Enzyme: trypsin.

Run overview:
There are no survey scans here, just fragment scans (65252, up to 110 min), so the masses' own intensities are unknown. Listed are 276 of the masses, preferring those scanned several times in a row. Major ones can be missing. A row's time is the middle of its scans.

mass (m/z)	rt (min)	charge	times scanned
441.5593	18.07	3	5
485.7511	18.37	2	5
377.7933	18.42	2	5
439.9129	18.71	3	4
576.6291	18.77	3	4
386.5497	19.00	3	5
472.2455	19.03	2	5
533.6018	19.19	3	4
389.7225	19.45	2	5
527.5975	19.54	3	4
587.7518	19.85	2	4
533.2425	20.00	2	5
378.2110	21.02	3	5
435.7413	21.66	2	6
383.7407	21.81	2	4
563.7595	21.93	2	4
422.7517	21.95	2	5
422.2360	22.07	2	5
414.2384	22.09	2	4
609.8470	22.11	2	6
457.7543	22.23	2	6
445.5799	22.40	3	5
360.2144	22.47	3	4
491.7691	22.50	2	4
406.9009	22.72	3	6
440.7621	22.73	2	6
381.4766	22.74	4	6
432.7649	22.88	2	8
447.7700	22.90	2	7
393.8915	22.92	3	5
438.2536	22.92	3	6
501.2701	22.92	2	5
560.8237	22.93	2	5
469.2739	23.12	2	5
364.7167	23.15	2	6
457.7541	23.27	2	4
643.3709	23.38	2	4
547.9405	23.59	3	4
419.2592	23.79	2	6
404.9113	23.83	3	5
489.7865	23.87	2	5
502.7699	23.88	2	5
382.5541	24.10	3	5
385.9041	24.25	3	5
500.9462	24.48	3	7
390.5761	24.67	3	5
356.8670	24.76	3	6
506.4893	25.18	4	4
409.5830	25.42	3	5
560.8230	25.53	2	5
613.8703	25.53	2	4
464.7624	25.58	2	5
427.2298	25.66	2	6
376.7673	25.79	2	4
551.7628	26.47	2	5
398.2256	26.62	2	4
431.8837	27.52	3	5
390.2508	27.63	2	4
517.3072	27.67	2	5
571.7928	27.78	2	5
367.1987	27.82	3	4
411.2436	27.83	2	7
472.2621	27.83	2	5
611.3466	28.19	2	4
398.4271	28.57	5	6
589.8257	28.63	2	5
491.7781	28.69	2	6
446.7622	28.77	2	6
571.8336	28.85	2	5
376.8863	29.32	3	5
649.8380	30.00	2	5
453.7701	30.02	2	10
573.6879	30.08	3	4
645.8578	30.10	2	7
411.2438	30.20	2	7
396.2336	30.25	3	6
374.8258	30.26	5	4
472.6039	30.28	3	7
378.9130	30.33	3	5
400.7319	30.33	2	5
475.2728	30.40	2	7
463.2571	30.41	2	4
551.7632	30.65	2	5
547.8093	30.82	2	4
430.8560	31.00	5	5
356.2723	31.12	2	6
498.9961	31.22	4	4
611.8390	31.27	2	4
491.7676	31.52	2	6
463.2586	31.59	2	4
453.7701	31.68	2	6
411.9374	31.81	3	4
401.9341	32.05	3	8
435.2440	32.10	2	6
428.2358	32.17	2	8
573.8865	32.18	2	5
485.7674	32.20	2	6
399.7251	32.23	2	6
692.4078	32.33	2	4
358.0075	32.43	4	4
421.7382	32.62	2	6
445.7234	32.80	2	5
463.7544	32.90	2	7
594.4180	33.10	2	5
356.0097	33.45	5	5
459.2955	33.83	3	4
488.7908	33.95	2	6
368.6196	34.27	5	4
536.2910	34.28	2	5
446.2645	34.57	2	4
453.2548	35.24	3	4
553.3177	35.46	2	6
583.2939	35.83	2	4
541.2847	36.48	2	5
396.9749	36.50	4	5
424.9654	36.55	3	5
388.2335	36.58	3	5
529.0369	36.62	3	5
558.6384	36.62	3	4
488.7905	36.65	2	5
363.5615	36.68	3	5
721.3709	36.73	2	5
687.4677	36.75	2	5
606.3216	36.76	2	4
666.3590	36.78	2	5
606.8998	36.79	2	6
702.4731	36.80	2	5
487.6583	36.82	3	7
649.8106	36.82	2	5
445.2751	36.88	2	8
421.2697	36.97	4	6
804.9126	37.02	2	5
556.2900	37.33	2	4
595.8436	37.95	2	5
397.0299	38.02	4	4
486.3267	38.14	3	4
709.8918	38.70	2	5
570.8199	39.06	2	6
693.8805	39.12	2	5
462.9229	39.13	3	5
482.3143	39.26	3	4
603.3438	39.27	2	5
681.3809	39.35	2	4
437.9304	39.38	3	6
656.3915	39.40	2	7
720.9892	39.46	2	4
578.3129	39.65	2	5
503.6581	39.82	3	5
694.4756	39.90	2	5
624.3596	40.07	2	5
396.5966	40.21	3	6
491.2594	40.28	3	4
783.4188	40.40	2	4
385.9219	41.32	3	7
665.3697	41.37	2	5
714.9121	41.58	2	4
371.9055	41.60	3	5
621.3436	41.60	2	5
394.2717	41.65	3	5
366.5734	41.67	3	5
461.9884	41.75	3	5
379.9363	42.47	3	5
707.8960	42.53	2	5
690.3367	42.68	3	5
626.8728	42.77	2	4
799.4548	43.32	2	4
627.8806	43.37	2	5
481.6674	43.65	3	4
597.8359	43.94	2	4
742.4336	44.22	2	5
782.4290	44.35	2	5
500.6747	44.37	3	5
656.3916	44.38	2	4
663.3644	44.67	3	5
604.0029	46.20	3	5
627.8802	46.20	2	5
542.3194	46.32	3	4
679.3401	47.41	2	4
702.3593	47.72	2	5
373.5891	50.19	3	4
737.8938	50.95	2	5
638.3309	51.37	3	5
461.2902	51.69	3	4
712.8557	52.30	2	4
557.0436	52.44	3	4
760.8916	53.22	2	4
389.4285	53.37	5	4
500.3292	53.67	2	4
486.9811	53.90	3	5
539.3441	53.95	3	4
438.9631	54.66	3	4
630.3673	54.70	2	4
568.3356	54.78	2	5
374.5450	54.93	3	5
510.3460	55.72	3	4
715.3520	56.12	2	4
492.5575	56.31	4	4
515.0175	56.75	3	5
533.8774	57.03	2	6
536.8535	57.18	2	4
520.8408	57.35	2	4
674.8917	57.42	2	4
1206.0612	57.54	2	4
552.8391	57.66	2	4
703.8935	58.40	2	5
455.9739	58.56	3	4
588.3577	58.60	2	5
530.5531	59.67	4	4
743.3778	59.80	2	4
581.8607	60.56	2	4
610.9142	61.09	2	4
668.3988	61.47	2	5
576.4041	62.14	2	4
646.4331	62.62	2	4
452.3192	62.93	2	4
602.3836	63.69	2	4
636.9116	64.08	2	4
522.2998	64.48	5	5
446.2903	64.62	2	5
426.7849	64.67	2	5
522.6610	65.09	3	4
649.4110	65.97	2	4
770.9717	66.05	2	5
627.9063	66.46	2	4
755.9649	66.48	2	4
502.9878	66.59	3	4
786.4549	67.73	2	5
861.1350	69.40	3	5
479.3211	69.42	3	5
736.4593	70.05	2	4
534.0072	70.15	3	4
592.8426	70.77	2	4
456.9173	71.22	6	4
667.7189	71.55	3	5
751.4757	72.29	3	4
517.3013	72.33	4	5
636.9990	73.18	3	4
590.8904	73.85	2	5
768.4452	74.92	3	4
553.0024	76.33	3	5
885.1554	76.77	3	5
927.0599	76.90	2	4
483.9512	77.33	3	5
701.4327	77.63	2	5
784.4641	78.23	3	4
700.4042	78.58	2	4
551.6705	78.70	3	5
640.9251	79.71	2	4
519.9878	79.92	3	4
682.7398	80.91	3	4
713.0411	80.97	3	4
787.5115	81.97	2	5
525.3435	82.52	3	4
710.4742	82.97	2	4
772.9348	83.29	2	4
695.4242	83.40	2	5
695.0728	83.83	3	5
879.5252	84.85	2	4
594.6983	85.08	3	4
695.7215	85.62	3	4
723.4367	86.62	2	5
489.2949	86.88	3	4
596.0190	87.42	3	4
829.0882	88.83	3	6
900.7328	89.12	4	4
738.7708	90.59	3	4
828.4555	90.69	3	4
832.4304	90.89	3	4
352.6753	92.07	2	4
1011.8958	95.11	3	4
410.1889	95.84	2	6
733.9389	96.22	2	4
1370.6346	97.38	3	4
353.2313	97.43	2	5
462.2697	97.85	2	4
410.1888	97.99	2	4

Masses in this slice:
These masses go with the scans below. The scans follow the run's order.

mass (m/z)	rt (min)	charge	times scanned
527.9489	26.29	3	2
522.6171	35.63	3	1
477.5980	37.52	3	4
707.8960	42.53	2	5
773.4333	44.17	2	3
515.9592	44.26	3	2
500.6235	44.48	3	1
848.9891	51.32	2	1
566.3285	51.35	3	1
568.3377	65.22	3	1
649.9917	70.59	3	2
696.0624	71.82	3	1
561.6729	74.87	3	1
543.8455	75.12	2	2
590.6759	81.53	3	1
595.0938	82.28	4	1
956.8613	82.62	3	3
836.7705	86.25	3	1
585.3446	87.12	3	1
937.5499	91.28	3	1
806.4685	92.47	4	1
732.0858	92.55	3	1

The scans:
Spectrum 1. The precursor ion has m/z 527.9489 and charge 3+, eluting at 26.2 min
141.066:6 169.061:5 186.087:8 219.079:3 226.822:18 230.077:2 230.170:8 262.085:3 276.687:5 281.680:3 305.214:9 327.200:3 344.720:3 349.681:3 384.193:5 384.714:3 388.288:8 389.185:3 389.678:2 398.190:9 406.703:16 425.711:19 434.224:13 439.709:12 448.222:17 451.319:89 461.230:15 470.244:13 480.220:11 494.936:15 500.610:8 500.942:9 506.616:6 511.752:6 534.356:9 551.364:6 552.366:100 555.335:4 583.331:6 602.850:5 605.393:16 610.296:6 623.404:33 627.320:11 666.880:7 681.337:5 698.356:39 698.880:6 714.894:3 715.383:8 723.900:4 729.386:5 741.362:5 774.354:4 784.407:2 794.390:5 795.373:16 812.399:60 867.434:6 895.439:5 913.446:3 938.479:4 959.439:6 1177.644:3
Assignment: ANQRLDNM[+15.9949]ATK[+304.2071], probability 0.99
Peak assignments:
| m/z | ion |
|---|---|
| 552.366 | y2 |
| 451.319 | y1 |
| 812.399 | b7 |
| 698.356 | b6 |
| 623.404 | y3 |
| 605.393 | y3-H2O |
| 406.703 | b7++ |
| 795.373 | b7-NH3 |
| 470.244 | b4 |
| 480.220 | b8++ |
| 305.214 | tag ion |
| 398.190 | b7-NH3++ |
| 534.356 | y2-H2O |
| 186.087 | b2 |
| 666.880 | y9-CH4SO++ |
| 506.616 | prec-CH4SO+++ |
| 698.880 | y9++ |
| 959.439 | b8 |
| 583.331 | b5 |
| 895.439 | b8-CH4SO |
| 276.687 | y2++ |
| 794.390 | b7-H2O |
| 169.061 | b2-NH3 |
| 555.335 | a5 |
| 219.079 | int. M[+15.9949]A |
| 262.085 | int. NM[+15.9949] |
| 349.681 | b6++ |
| 784.407 | a7 |
| 230.077 | int. DN |

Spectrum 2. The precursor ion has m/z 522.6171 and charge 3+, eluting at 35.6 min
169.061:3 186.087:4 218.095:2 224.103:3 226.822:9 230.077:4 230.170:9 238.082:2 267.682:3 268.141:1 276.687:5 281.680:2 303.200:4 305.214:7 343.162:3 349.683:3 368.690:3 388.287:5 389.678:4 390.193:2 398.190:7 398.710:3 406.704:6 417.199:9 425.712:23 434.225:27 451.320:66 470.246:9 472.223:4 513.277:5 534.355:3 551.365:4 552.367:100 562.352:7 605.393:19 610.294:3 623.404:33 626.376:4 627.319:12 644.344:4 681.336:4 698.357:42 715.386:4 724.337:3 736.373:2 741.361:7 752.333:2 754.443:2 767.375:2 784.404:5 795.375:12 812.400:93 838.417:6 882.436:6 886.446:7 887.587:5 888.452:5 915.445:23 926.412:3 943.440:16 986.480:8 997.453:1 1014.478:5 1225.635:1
Relative to scan 1, the neutral mass is about 16.00 Da lighter. Recurring here: that scan's b6, b6++, b7, b7++, y1, y2, y2++ and y3. Shifted by that mass, divided by the ion's charge: scan 1's b8 to 943.440, b8++ to 472.223.
Assignment: ANQRLDNMATK[+304.2071], probability 0.99
Peak assignments:
| m/z | ion |
|---|---|
| 552.367 | y2 |
| 812.400 | b7 |
| 451.320 | y1 |
| 698.357 | b6 |
| 623.404 | y3 |
| 915.445 | a8 |
| 605.393 | y3-H2O |
| 943.440 | b8 |
| 795.375 | b7-NH3 |
| 470.246 | b4 |
| 986.480 | a9 |
| 305.214 | tag ion |
| 398.190 | b7-NH3++ |
| 406.704 | b7++ |
| 1014.478 | b9 |
| 276.687 | y2++ |
| 784.404 | a7 |
| 513.277 | int. QRLD |
| 186.087 | b2 |
| 472.223 | b8++ |
| 681.336 | b6-NH3 |
| 230.077 | int. DN |
| 303.200 | y3-H2O++ |
| 534.355 | y2-H2O |
| 926.412 | b8-NH3 |
| 267.682 | y2-H2O++ |
| 349.683 | b6++ |
| 169.061 | b2-NH3 |
| 343.162 | int. LDN |
| 754.443 | y4 |
| 997.453 | b9-NH3 |

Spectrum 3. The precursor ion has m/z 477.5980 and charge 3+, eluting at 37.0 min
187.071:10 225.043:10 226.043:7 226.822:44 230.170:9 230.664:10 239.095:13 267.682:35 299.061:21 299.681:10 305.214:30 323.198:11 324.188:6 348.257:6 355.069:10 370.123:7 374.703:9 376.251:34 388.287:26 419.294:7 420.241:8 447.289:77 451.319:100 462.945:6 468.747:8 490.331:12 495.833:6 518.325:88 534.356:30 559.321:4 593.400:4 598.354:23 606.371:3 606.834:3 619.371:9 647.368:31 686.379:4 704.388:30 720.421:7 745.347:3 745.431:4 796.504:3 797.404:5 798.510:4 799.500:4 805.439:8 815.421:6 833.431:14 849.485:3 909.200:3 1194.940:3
Assignment: [+304.2071]-AAAEGEM[+15.9949]K[+304.2071], probability 0.99
Peak assignments:
| m/z | ion |
|---|---|
| 451.319 | y1 |
| 518.325 | b3 |
| 447.289 | b2 |
| 267.682 | y2-CH4SO++ |
| 376.251 | b1 |
| 647.368 | b4 |
| 305.214 | tag ion |
| 534.356 | y2-CH4SO |
| 704.388 | b5 |
| 598.354 | y2 |
| 833.431 | b6 |
| 490.331 | a3 |
| 187.071 | int. EG |
| 299.681 | y2++ |
| 619.371 | a4 |
| 805.439 | a6 |
| 419.294 | a2 |
| 720.421 | y4-CH4SO |
| 815.421 | b6-H2O |
| 348.257 | a1 |
| 686.379 | b5-H2O |

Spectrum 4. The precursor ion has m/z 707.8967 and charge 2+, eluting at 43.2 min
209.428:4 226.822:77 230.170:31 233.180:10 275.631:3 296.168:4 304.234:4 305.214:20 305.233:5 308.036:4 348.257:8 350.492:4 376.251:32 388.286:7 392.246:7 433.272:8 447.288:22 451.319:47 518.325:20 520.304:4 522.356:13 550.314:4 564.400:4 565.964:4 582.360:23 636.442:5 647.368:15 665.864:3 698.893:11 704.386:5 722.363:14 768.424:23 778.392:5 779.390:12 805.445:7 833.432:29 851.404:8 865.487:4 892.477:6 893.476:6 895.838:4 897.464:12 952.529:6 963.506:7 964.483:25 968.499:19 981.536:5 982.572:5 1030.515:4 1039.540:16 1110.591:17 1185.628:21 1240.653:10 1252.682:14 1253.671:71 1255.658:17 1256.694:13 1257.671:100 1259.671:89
Against scan 3, this peptide measures about 15.99 Da lighter. Shared peaks include that scan's b1, b2, b3, b4, b5, b6 and y1. Shifted by that mass: scan 3's y2 to 582.360.
Assignment: [+304.2071]-AAAEGEMK[+304.2071], probability 0.99
Peak assignments:
| m/z | ion |
|---|---|
| 451.319 | y1 |
| 376.251 | b1 |
| 833.432 | b6 |
| 582.360 | y2 |
| 768.424 | y4 |
| 447.288 | b2 |
| 305.214 | tag ion |
| 518.325 | b3 |
| 968.499 | y6 |
| 1039.540 | y7 |
| 647.368 | b4 |
| 897.464 | y5 |
| 698.893 | prec-H2O++ |
| 348.257 | a1 |
| 704.386 | b5 |
Probably co-isolated: [+304.2071]-SASGDELK[+304.2071]/2 at m/z 707.91, with b3 550.314, y2 564.400, b5 722.363, b6 851.404, y6 952.529, b7 964.483

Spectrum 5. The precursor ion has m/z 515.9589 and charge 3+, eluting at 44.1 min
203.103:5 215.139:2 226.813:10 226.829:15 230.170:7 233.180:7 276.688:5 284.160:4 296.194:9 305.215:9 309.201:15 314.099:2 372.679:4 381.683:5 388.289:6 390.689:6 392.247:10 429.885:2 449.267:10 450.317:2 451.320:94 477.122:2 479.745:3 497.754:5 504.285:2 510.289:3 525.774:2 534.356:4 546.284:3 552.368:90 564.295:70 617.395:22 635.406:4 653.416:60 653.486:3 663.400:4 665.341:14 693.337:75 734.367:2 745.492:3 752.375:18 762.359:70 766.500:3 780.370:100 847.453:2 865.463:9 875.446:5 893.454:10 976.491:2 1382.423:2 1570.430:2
Assignment: [+304.2071]-SGDESLTTK[+304.2071], probability 0.99
Peak assignments:
| m/z | ion |
|---|---|
| 780.370 | b5 |
| 451.320 | y1 |
| 552.368 | y2 |
| 693.337 | b4 |
| 564.295 | b3 |
| 762.359 | b5-H2O |
| 653.416 | y3 |
| 752.375 | a5 |
| 665.341 | a4 |
| 893.454 | b6 |
| 449.267 | b2 |
| 392.247 | b1 |
| 305.215 | tag ion |
| 865.463 | a6 |
| 276.688 | y2++ |
| 875.446 | b6-H2O |
| 203.103 | int. TT |
| 534.356 | y2-H2O |
| 635.406 | y3-H2O |
| 546.284 | b3-H2O |
| 766.500 | y4 |
| 215.139 | int. LT |
| 976.491 | b7-H2O |

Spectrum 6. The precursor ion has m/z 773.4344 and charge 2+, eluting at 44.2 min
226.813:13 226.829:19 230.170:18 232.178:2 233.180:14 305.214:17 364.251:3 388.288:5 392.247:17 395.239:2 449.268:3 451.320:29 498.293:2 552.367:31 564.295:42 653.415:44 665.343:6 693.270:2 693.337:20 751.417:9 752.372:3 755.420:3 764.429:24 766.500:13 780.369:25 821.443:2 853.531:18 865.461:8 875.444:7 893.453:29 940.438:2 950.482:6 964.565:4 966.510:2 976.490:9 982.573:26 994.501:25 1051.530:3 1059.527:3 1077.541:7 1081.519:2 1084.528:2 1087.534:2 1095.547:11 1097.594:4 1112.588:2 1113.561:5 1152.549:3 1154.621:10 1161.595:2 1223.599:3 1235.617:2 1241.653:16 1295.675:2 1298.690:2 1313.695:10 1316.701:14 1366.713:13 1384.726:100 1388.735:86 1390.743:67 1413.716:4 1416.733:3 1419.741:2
Same neutral mass as scan 5, in a different charge state and at about the same time. Recurring here: scan 5's b3, b4, b5, b6, y1, y2, y3 and y4.
Assignment: [+304.2071]-SGDESLTTK[+304.2071], probability 0.99
Peak assignments:
| m/z | ion |
|---|---|
| 653.415 | y3 |
| 564.295 | b3 |
| 552.367 | y2 |
| 451.320 | y1 |
| 893.453 | b6 |
| 982.573 | y6 |
| 994.501 | b7 |
| 780.369 | b5 |
| 764.429 | prec-H2O++ |
| 693.337 | b4 |
| 853.531 | y5 |
| 305.214 | tag ion |
| 392.247 | b1 |
| 766.500 | y4 |
| 1095.547 | b8 |
| 1154.621 | y8 |
| 976.490 | b7-H2O |
| 865.461 | a6 |
| 1077.541 | b8-H2O |
| 875.444 | b6-H2O |
| 665.343 | a4 |
| 964.565 | y6-H2O |
| 1097.594 | y7 |
| 752.372 | a5 |
| 364.251 | a1 |
| 449.268 | b2 |
| 966.510 | a7 |

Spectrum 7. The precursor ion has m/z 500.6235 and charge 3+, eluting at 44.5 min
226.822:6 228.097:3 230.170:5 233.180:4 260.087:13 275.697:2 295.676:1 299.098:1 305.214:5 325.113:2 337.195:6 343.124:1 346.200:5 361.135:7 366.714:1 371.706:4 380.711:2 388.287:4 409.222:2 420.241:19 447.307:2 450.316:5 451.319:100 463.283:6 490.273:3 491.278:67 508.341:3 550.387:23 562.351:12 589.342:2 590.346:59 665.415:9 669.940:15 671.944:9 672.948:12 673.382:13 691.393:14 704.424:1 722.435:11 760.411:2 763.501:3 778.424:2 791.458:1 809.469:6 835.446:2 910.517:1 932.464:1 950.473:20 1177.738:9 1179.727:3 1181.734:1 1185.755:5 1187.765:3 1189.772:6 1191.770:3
Assignment: [+304.2071]-DAVTSGDVK[+304.2071], probability 0.99
Peak assignments:
| m/z | ion |
|---|---|
| 451.319 | y1 |
| 491.278 | b2 |
| 590.346 | b3 |
| 550.387 | y2 |
| 950.473 | b7 |
| 420.241 | b1 |
| 691.393 | b4 |
| 260.087 | int. SGD |
| 673.382 | b4-H2O |
| 562.351 | a3 |
| 722.435 | y4 |
| 665.415 | y3 |
| 361.135 | int. TSGD |
| 809.469 | y5 |
| 463.283 | a2 |
| 305.214 | tag ion |
| 275.697 | y2++ |
| 778.424 | b5 |
| 835.446 | b6 |
| 760.411 | b5-H2O |
| 791.458 | y5-H2O |
| 910.517 | y6 |
| 932.464 | b7-H2O |
| 704.424 | y4-H2O |

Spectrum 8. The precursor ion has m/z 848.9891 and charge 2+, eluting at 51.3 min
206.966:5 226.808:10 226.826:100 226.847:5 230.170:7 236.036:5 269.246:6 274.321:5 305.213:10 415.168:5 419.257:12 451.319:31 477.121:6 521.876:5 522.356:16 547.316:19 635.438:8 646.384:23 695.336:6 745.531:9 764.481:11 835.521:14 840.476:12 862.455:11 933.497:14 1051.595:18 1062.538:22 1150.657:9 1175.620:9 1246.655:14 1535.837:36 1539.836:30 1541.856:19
Assignment: [+304.2071]-NQVSEAELAK[+304.2071], probability 0.99
Peak assignments:
| m/z | ion |
|---|---|
| 451.319 | y1 |
| 646.384 | b3 |
| 1062.538 | b7 |
| 547.316 | b2 |
| 1051.595 | y7 |
| 522.356 | y2 |
| 1246.655 | b9 |
| 933.497 | b6 |
| 835.521 | y5 |
| 840.476 | prec-NH3++ |
| 419.257 | b1 |
| 764.481 | y4 |
| 862.455 | b5 |
| 305.213 | tag ion |
| 1175.620 | b8 |
| 1150.657 | y8 |
| 635.438 | y3 |

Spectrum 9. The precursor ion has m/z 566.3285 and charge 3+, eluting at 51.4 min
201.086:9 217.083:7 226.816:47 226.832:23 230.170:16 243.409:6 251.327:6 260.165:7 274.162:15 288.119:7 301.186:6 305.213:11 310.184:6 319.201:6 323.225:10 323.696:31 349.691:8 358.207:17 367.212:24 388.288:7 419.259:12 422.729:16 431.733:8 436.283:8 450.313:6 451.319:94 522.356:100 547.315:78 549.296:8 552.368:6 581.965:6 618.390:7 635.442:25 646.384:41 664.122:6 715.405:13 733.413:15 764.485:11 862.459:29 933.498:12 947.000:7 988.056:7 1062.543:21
Same neutral mass as scan 8, in a different charge state and at about the same time. The peaks in common include that scan's b3, b5, b6, b7, y1, y2, y3 and y4.
Assignment: [+304.2071]-NQVSEAELAK[+304.2071], probability 0.99
Peak assignments:
| m/z | ion |
|---|---|
| 522.356 | y2 |
| 451.319 | y1 |
| 547.315 | b2 |
| 646.384 | b3 |
| 862.459 | b5 |
| 635.442 | y3 |
| 1062.543 | b7 |
| 733.413 | b4 |
| 715.405 | b4-H2O |
| 419.259 | b1 |
| 933.498 | b6 |
| 764.485 | y4 |
| 305.213 | tag ion |
| 201.086 | int. EA |
| 618.390 | a3 |
| 217.083 | int. SE |
| 288.119 | int. SEA |

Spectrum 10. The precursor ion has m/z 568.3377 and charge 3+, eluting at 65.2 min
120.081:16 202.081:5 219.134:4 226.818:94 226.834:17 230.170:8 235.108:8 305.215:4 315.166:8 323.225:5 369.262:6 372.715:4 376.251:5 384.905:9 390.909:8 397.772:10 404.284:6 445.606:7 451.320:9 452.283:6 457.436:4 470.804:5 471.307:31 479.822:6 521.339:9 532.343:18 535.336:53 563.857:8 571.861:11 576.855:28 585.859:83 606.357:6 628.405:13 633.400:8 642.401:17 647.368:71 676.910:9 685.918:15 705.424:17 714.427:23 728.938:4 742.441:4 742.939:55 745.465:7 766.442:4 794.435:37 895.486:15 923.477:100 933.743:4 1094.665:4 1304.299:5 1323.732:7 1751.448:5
Assignment: [+304.2071]-K[+304.2071]GFQTLSGGLS, probability 0.99
Peak assignments:
| m/z | ion |
|---|---|
| 585.859 | b5++ |
| 742.939 | b9++ |
| 535.336 | b4++ |
| 471.307 | b3++ |
| 576.855 | b5-H2O++ |
| 714.427 | b8++ |
| 642.401 | b6++ |
| 705.424 | b8-H2O++ |
| 120.081 | imm F |
| 685.918 | b7++ |
| 397.772 | b2++ |
| 676.910 | b7-H2O++ |
| 633.400 | b6-H2O++ |
| 315.166 | y4-H2O |
| 369.262 | b1++ |
| 202.081 | int. SGG |
| 305.215 | tag ion |
| 219.134 | y2 |

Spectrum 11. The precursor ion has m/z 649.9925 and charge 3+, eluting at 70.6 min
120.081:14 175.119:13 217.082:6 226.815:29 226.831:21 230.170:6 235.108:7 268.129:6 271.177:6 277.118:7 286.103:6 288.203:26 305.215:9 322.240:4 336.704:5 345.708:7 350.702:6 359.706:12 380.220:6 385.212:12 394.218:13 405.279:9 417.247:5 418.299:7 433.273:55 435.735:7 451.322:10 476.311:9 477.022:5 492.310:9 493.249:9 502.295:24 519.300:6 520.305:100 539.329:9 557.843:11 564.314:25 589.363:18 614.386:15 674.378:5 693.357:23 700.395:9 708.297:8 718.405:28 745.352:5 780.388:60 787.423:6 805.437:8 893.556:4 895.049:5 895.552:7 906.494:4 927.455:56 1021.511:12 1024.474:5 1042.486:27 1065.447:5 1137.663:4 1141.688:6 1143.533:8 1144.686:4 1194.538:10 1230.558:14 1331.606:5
Assignment: [+304.2071]-QSPTSTDFSEFELR, probability 0.99
Peak assignments:
| m/z | ion |
|---|---|
| 520.305 | b2 |
| 780.388 | y6 |
| 927.455 | y7 |
| 433.273 | b1 |
| 718.405 | b4 |
| 1042.486 | y8 |
| 288.203 | y2 |
| 564.314 | y4 |
| 502.295 | b2-H2O |
| 693.357 | y5 |
| 589.363 | a3 |
| 120.081 | imm F |
| 1230.558 | y10 |
| 175.119 | y1 |
| 1021.511 | b7 |
| 700.395 | b4-H2O |
| 305.215 | tag ion |
| 492.310 | a2 |
| 405.279 | a1 |
| 805.437 | b5 |
| 1143.533 | y9 |
| 235.108 | int. FS |
| 277.118 | int. EF |
| 217.082 | int. TD |
| 271.177 | y2-NH3 |
| 787.423 | b5-H2O |
| 1331.606 | y11 |
| 417.247 | y3 |
| 1024.474 | y8-H2O |

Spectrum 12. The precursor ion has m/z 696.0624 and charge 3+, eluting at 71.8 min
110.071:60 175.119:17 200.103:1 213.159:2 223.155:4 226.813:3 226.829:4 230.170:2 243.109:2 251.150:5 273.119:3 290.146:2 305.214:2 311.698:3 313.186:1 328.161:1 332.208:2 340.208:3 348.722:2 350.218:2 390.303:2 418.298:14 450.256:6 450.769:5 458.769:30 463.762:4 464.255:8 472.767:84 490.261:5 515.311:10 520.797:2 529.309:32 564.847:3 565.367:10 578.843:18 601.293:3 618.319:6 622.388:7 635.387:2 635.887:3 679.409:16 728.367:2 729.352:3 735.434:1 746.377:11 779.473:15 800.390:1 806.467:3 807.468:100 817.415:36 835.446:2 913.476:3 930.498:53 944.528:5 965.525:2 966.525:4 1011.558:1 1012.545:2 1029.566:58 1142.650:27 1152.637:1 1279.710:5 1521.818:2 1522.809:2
Assignment: [+304.2071]-LFGGQHLVIAQQSLDR, probability 0.99
Peak assignments:
| m/z | ion |
|---|---|
| 807.468 | b5 |
| 472.767 | b6++ |
| 110.071 | imm H |
| 1029.566 | y9 |
| 930.498 | y8 |
| 817.415 | y7 |
| 529.309 | b7++ |
| 1142.650 | y10 |
| 578.843 | b8++ |
| 175.119 | y1 |
| 679.409 | b4 |
| 779.473 | a5 |
| 418.298 | b1 |
| 746.377 | y6 |
| 565.367 | b2 |
| 464.255 | b6-NH3++ |
| 622.388 | b3 |
| 618.319 | y5 |
| 944.528 | b6 |
| 1279.710 | y11 |
| 251.150 | int. HL |
| 490.261 | y4 |
| 223.155 | int. HL-CO |
| 463.762 | b6-H2O++ |
| 729.352 | y6-NH3 |
| 913.476 | y8-NH3 |
| 601.293 | y5-NH3 |
| 635.887 | b9++ isotope |
| 273.119 | y2-NH3 |
| 390.303 | a1 |
| 635.387 | b9++ |
| 1012.545 | y9-NH3 |
| 520.797 | b7-NH3++ |
| 305.214 | tag ion |
| 213.159 | int. LV |
| 350.218 | int. HLV |
| 1522.809 | y14 isotope |
| 243.109 | int. GGQ |
| 728.367 | y6-H2O |
| 290.146 | y2 |
| 1521.818 | y14 |
| 200.103 | int. AQ |
| 800.390 | y7-NH3 |
| 313.186 | int. IAQ |
| 328.161 | int. AQQ |
| 1011.558 | y9-H2O |

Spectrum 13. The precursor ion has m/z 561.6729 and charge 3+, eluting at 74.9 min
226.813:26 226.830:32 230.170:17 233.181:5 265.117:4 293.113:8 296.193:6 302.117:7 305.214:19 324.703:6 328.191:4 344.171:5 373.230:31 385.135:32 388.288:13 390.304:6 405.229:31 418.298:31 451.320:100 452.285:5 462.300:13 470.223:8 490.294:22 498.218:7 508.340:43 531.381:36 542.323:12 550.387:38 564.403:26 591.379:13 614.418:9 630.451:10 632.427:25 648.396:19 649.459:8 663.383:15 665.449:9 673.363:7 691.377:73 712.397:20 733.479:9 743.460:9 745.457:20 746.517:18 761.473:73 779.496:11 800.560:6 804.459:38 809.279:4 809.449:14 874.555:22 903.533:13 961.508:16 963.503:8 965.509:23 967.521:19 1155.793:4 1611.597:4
Assignment: [+304.2071]-LLTELPGM[+15.9949]GK[+304.2071], probability 0.99
Peak assignments:
| m/z | ion |
|---|---|
| 451.320 | y1 |
| 761.473 | b4 |
| 508.340 | y2 |
| 531.381 | b2 |
| 405.229 | y5++ |
| 418.298 | b1 |
| 373.230 | y5-CH4SO++ |
| 632.427 | b3 |
| 874.555 | b5 |
| 712.397 | y4 |
| 648.396 | y4-CH4SO |
| 305.214 | tag ion |
| 809.449 | y5 |
| 591.379 | y3-CH4SO |
| 743.460 | b4-H2O |
| 614.418 | b3-H2O |
| 733.479 | a4 |
| 302.117 | int. PGM[+15.9949] |
| 296.193 | y3-CH4SO++ |
| 390.304 | a1 |
| 328.191 | y3++ |

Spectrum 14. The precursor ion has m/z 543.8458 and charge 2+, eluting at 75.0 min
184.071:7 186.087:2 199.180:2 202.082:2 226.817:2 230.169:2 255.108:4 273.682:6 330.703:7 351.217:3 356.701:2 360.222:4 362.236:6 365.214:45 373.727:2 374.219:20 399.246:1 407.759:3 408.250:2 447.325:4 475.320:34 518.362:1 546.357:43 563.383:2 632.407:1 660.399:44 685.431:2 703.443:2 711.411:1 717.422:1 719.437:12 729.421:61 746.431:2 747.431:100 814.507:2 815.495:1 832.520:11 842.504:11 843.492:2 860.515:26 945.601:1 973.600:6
Assignment: unknown

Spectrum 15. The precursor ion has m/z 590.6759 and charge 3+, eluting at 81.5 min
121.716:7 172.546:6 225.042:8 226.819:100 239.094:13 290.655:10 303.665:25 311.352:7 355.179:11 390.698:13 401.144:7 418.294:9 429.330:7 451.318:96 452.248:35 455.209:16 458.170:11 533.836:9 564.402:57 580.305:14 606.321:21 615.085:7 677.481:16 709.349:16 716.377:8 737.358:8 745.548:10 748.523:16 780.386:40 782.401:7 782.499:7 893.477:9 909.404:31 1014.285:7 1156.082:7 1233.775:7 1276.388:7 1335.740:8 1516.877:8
Assignment: [+304.2071]-M[+15.9949]PGMDGLALLK[+304.2071], probability 0.99
Peak assignments:
| m/z | ion |
|---|---|
| 451.318 | y1 |
| 564.402 | y2 |
| 452.248 | b1 |
| 909.404 | b6 |
| 606.321 | b3 |
| 748.523 | y4 |
| 677.481 | y3 |
| 458.170 | int. PGMDG |
| 737.358 | b4 |
| 401.144 | int. PGMD |

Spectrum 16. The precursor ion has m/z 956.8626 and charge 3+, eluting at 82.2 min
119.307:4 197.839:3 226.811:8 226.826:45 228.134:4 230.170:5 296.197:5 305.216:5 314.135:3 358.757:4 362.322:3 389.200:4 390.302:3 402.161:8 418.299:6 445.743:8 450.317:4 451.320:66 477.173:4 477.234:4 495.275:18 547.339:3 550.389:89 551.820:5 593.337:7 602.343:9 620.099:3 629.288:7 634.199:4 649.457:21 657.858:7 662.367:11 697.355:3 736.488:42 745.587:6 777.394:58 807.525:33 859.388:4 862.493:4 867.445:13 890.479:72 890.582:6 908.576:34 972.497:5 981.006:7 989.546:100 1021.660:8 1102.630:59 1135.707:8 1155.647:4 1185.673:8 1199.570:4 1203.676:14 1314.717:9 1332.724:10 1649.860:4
Assignment: [+304.2071]-IEDDIVITETGNENLTASVVK[+304.2071], probability 0.99
Peak assignments:
| m/z | ion |
|---|---|
| 989.546 | b6 |
| 550.389 | y2 |
| 890.479 | b5 |
| 451.320 | y1 |
| 1102.630 | b7 |
| 777.394 | b4 |
| 736.488 | y4 |
| 908.576 | y6 |
| 807.525 | y5 |
| 649.457 | y3 |
| 1203.676 | b8 |
| 662.367 | b3 |
| 1332.724 | b9 |
| 1314.717 | b9-H2O |
| 1135.707 | y8 |
| 402.161 | int. ETGN |
| 1021.660 | y7 |
| 1185.673 | b8-H2O |
| 418.299 | b1 |
| 305.216 | tag ion |
| 228.134 | int. NL |
| 547.339 | b2 |
| 390.302 | a1 |

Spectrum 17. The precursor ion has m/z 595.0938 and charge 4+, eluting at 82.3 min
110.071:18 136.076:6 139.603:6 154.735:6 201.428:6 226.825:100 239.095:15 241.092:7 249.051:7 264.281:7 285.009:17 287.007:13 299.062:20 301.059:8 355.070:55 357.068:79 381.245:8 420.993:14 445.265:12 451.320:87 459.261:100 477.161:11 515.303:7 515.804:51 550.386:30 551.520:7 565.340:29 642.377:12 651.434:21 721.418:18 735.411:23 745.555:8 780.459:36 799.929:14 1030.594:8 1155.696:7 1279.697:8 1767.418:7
Assignment: [+304.2071]-TVAGFHLVGPWEQTVK[+304.2071], probability 0.99
Peak assignments:
| m/z | ion |
|---|---|
| 459.261 | b6++ |
| 451.320 | y1 |
| 515.804 | b7++ |
| 780.459 | b5 |
| 550.386 | y2 |
| 565.340 | b8++ |
| 735.411 | b11++ |
| 651.434 | y3 |
| 110.071 | imm H |
| 799.929 | b12++ |
| 642.377 | b10++ |
| 381.245 | y4-H2O++ |
| 1030.594 | b7 |

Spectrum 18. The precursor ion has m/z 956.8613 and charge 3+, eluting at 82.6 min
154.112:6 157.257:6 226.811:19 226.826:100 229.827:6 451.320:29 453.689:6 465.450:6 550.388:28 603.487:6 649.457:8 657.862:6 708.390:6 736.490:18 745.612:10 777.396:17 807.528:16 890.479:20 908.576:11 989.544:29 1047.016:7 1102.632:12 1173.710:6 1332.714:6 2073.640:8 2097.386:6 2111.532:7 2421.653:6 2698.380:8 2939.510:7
The same precursor as scan 16 and at about the same time. Recurring here: scan 16's b7, b9, y1, y2, y3, y4, y5 and y6.
Assignment: [+304.2071]-IEDDIVITETGNENLTASVVK[+304.2071], probability 0.99
Peak assignments:
| m/z | ion |
|---|---|
| 989.544 | b6 |
| 451.320 | y1 |
| 550.388 | y2 |
| 890.479 | b5 |
| 736.490 | y4 |
| 777.396 | b4 |
| 807.528 | y5 |
| 1102.632 | b7 |
| 908.576 | y6 |
| 649.457 | y3 |
| 1332.714 | b9 |

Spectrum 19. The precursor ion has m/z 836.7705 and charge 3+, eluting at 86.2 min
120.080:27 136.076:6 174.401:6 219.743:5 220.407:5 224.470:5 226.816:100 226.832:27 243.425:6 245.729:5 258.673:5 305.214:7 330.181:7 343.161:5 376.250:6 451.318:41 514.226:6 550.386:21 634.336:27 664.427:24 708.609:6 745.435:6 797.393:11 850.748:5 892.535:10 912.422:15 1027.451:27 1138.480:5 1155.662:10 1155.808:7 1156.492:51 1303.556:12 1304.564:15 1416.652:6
Assignment: [+304.2071]-AEEYDDEFLSLDLNVK[+304.2071], probability 0.99
Peak assignments:
| m/z | ion |
|---|---|
| 1156.492 | b7 |
| 451.318 | y1 |
| 120.080 | imm F |
| 634.336 | b3 |
| 1027.451 | b6 |
| 664.427 | y3 |
| 550.386 | y2 |
| 912.422 | b5 |
| 1304.564 | b8 isotope |
| 1303.556 | b8 |
| 797.393 | b4 |
| 892.535 | y5 |
| 305.214 | tag ion |
| 1416.652 | b9 |
| 136.076 | imm Y |
| 376.250 | b1 |
| 343.161 | int. DLN |
| 1138.480 | b7-H2O |

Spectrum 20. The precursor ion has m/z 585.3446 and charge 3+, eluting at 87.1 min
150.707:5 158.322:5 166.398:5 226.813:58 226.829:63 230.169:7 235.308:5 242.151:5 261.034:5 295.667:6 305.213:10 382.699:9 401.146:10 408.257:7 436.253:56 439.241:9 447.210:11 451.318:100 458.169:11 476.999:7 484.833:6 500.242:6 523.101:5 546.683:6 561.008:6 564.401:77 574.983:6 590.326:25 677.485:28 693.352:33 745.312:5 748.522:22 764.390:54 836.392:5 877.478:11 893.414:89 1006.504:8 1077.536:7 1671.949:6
Against scan 15, the neutral mass is about 15.99 Da lighter. Shared peaks include scan 15's y1, y2, y3 and y4. Moved by the same mass: that scan's b1 to 436.253, b3 to 590.326, b6 to 893.414.
Assignment: [+304.2071]-MPGMDGLALLK[+304.2071], probability 0.99
Peak assignments:
| m/z | ion |
|---|---|
| 451.318 | y1 |
| 893.414 | b6 |
| 564.401 | y2 |
| 436.253 | b1 |
| 677.485 | y3 |
| 590.326 | b3 |
| 748.522 | y4 |
| 458.169 | int. PGMDG |
| 401.146 | int. PGMD |
| 305.213 | tag ion |
| 1006.504 | b7 |
| 1077.536 | b8 |
| 408.257 | a1 |
| 836.392 | b5 |
| 242.151 | int. GLA |

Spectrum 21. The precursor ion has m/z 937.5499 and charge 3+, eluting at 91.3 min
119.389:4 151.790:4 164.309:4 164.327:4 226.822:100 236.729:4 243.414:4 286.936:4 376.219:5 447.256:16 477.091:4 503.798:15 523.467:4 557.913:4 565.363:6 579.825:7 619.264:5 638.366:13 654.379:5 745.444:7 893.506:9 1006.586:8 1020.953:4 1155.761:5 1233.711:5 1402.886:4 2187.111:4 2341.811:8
Assignment: [+304.2071]-VSYPAALSTVIAVGAVDVNLNK[+304.2071] isolated at M+1, probability 0.90
Peak assignments:
| m/z | ion |
|---|---|
| 503.798 | y6++ |
| 893.506 | b6 |
| 1006.586 | b7 |
| 565.363 | y2 |
| 1233.711 | y9 |
| 654.379 | b3 |

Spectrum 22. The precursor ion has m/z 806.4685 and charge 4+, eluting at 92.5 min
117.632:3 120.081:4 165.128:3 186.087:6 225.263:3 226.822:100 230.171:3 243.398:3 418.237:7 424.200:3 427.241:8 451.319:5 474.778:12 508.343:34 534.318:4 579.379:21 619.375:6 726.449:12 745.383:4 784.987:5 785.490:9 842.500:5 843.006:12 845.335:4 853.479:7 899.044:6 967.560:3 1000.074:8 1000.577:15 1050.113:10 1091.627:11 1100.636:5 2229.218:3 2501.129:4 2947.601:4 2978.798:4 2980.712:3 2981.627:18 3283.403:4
Assignment: [+304.2071]-AQTFTLVAK[+304.2071]DLSDVTLGQFAGK[+304.2071], probability 0.90
Peak assignments:
| m/z | ion |
|---|---|
| 508.343 | y2 |
| 579.379 | y3 |
| 1000.577 | b13++ isotope |
| 726.449 | y4 |
| 1091.627 | b15-NH3++ |
| 785.490 | b9++ isotope |
| 1000.074 | b13++ |
| 853.479 | b5 |
| 619.375 | int. AK[+304.2071]D |
| 899.044 | b11++ |
| 842.500 | b10++ |
| 784.987 | b9++ |
| 451.319 | y1 |
| 120.081 | imm F |

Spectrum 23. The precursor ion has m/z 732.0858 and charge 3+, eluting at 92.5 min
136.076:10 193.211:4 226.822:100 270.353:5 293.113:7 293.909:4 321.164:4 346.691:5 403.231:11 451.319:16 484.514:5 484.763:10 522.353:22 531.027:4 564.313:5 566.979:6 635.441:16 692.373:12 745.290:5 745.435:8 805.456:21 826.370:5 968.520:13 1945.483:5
Assignment: [+304.2071]-MQQLYYELSVLAK[+304.2071], probability 0.99
Peak assignments:
| m/z | ion |
|---|---|
| 522.353 | y2 |
| 805.456 | b4 |
| 635.441 | y3 |
| 451.319 | y1 |
| 968.520 | b5 |
| 692.373 | b3 |
| 136.076 | imm Y |
| 564.313 | b2 |

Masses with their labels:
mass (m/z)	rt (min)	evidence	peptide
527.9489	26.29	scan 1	ANQRLDNM[+15.9949]ATK[+304.2071]
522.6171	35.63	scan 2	ANQRLDNMATK[+304.2071]
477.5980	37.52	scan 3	[+304.2071]-AAAEGEM[+15.9949]K[+304.2071]
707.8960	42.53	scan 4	[+304.2071]-AAAEGEMK[+304.2071]
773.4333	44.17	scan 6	[+304.2071]-SGDESLTTK[+304.2071]
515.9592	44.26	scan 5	[+304.2071]-SGDESLTTK[+304.2071]
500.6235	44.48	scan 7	[+304.2071]-DAVTSGDVK[+304.2071]
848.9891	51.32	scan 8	[+304.2071]-NQVSEAELAK[+304.2071]
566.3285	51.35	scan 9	[+304.2071]-NQVSEAELAK[+304.2071]
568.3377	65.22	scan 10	[+304.2071]-K[+304.2071]GFQTLSGGLS
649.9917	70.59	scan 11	[+304.2071]-QSPTSTDFSEFELR
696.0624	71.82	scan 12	[+304.2071]-LFGGQHLVIAQQSLDR
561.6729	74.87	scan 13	[+304.2071]-LLTELPGM[+15.9949]GK[+304.2071]
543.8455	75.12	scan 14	unlabelled
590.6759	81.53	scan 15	[+304.2071]-M[+15.9949]PGMDGLALLK[+304.2071]
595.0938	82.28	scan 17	[+304.2071]-TVAGFHLVGPWEQTVK[+304.2071]
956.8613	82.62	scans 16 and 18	[+304.2071]-IEDDIVITETGNENLTASVVK[+304.2071]
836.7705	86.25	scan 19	[+304.2071]-AEEYDDEFLSLDLNVK[+304.2071]
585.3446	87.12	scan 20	[+304.2071]-MPGMDGLALLK[+304.2071]
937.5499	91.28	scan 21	[+304.2071]-VSYPAALSTVIAVGAVDVNLNK[+304.2071] isolated at M+1
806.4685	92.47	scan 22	[+304.2071]-AQTFTLVAK[+304.2071]DLSDVTLGQFAGK[+304.2071]
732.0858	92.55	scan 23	[+304.2071]-MQQLYYELSVLAK[+304.2071]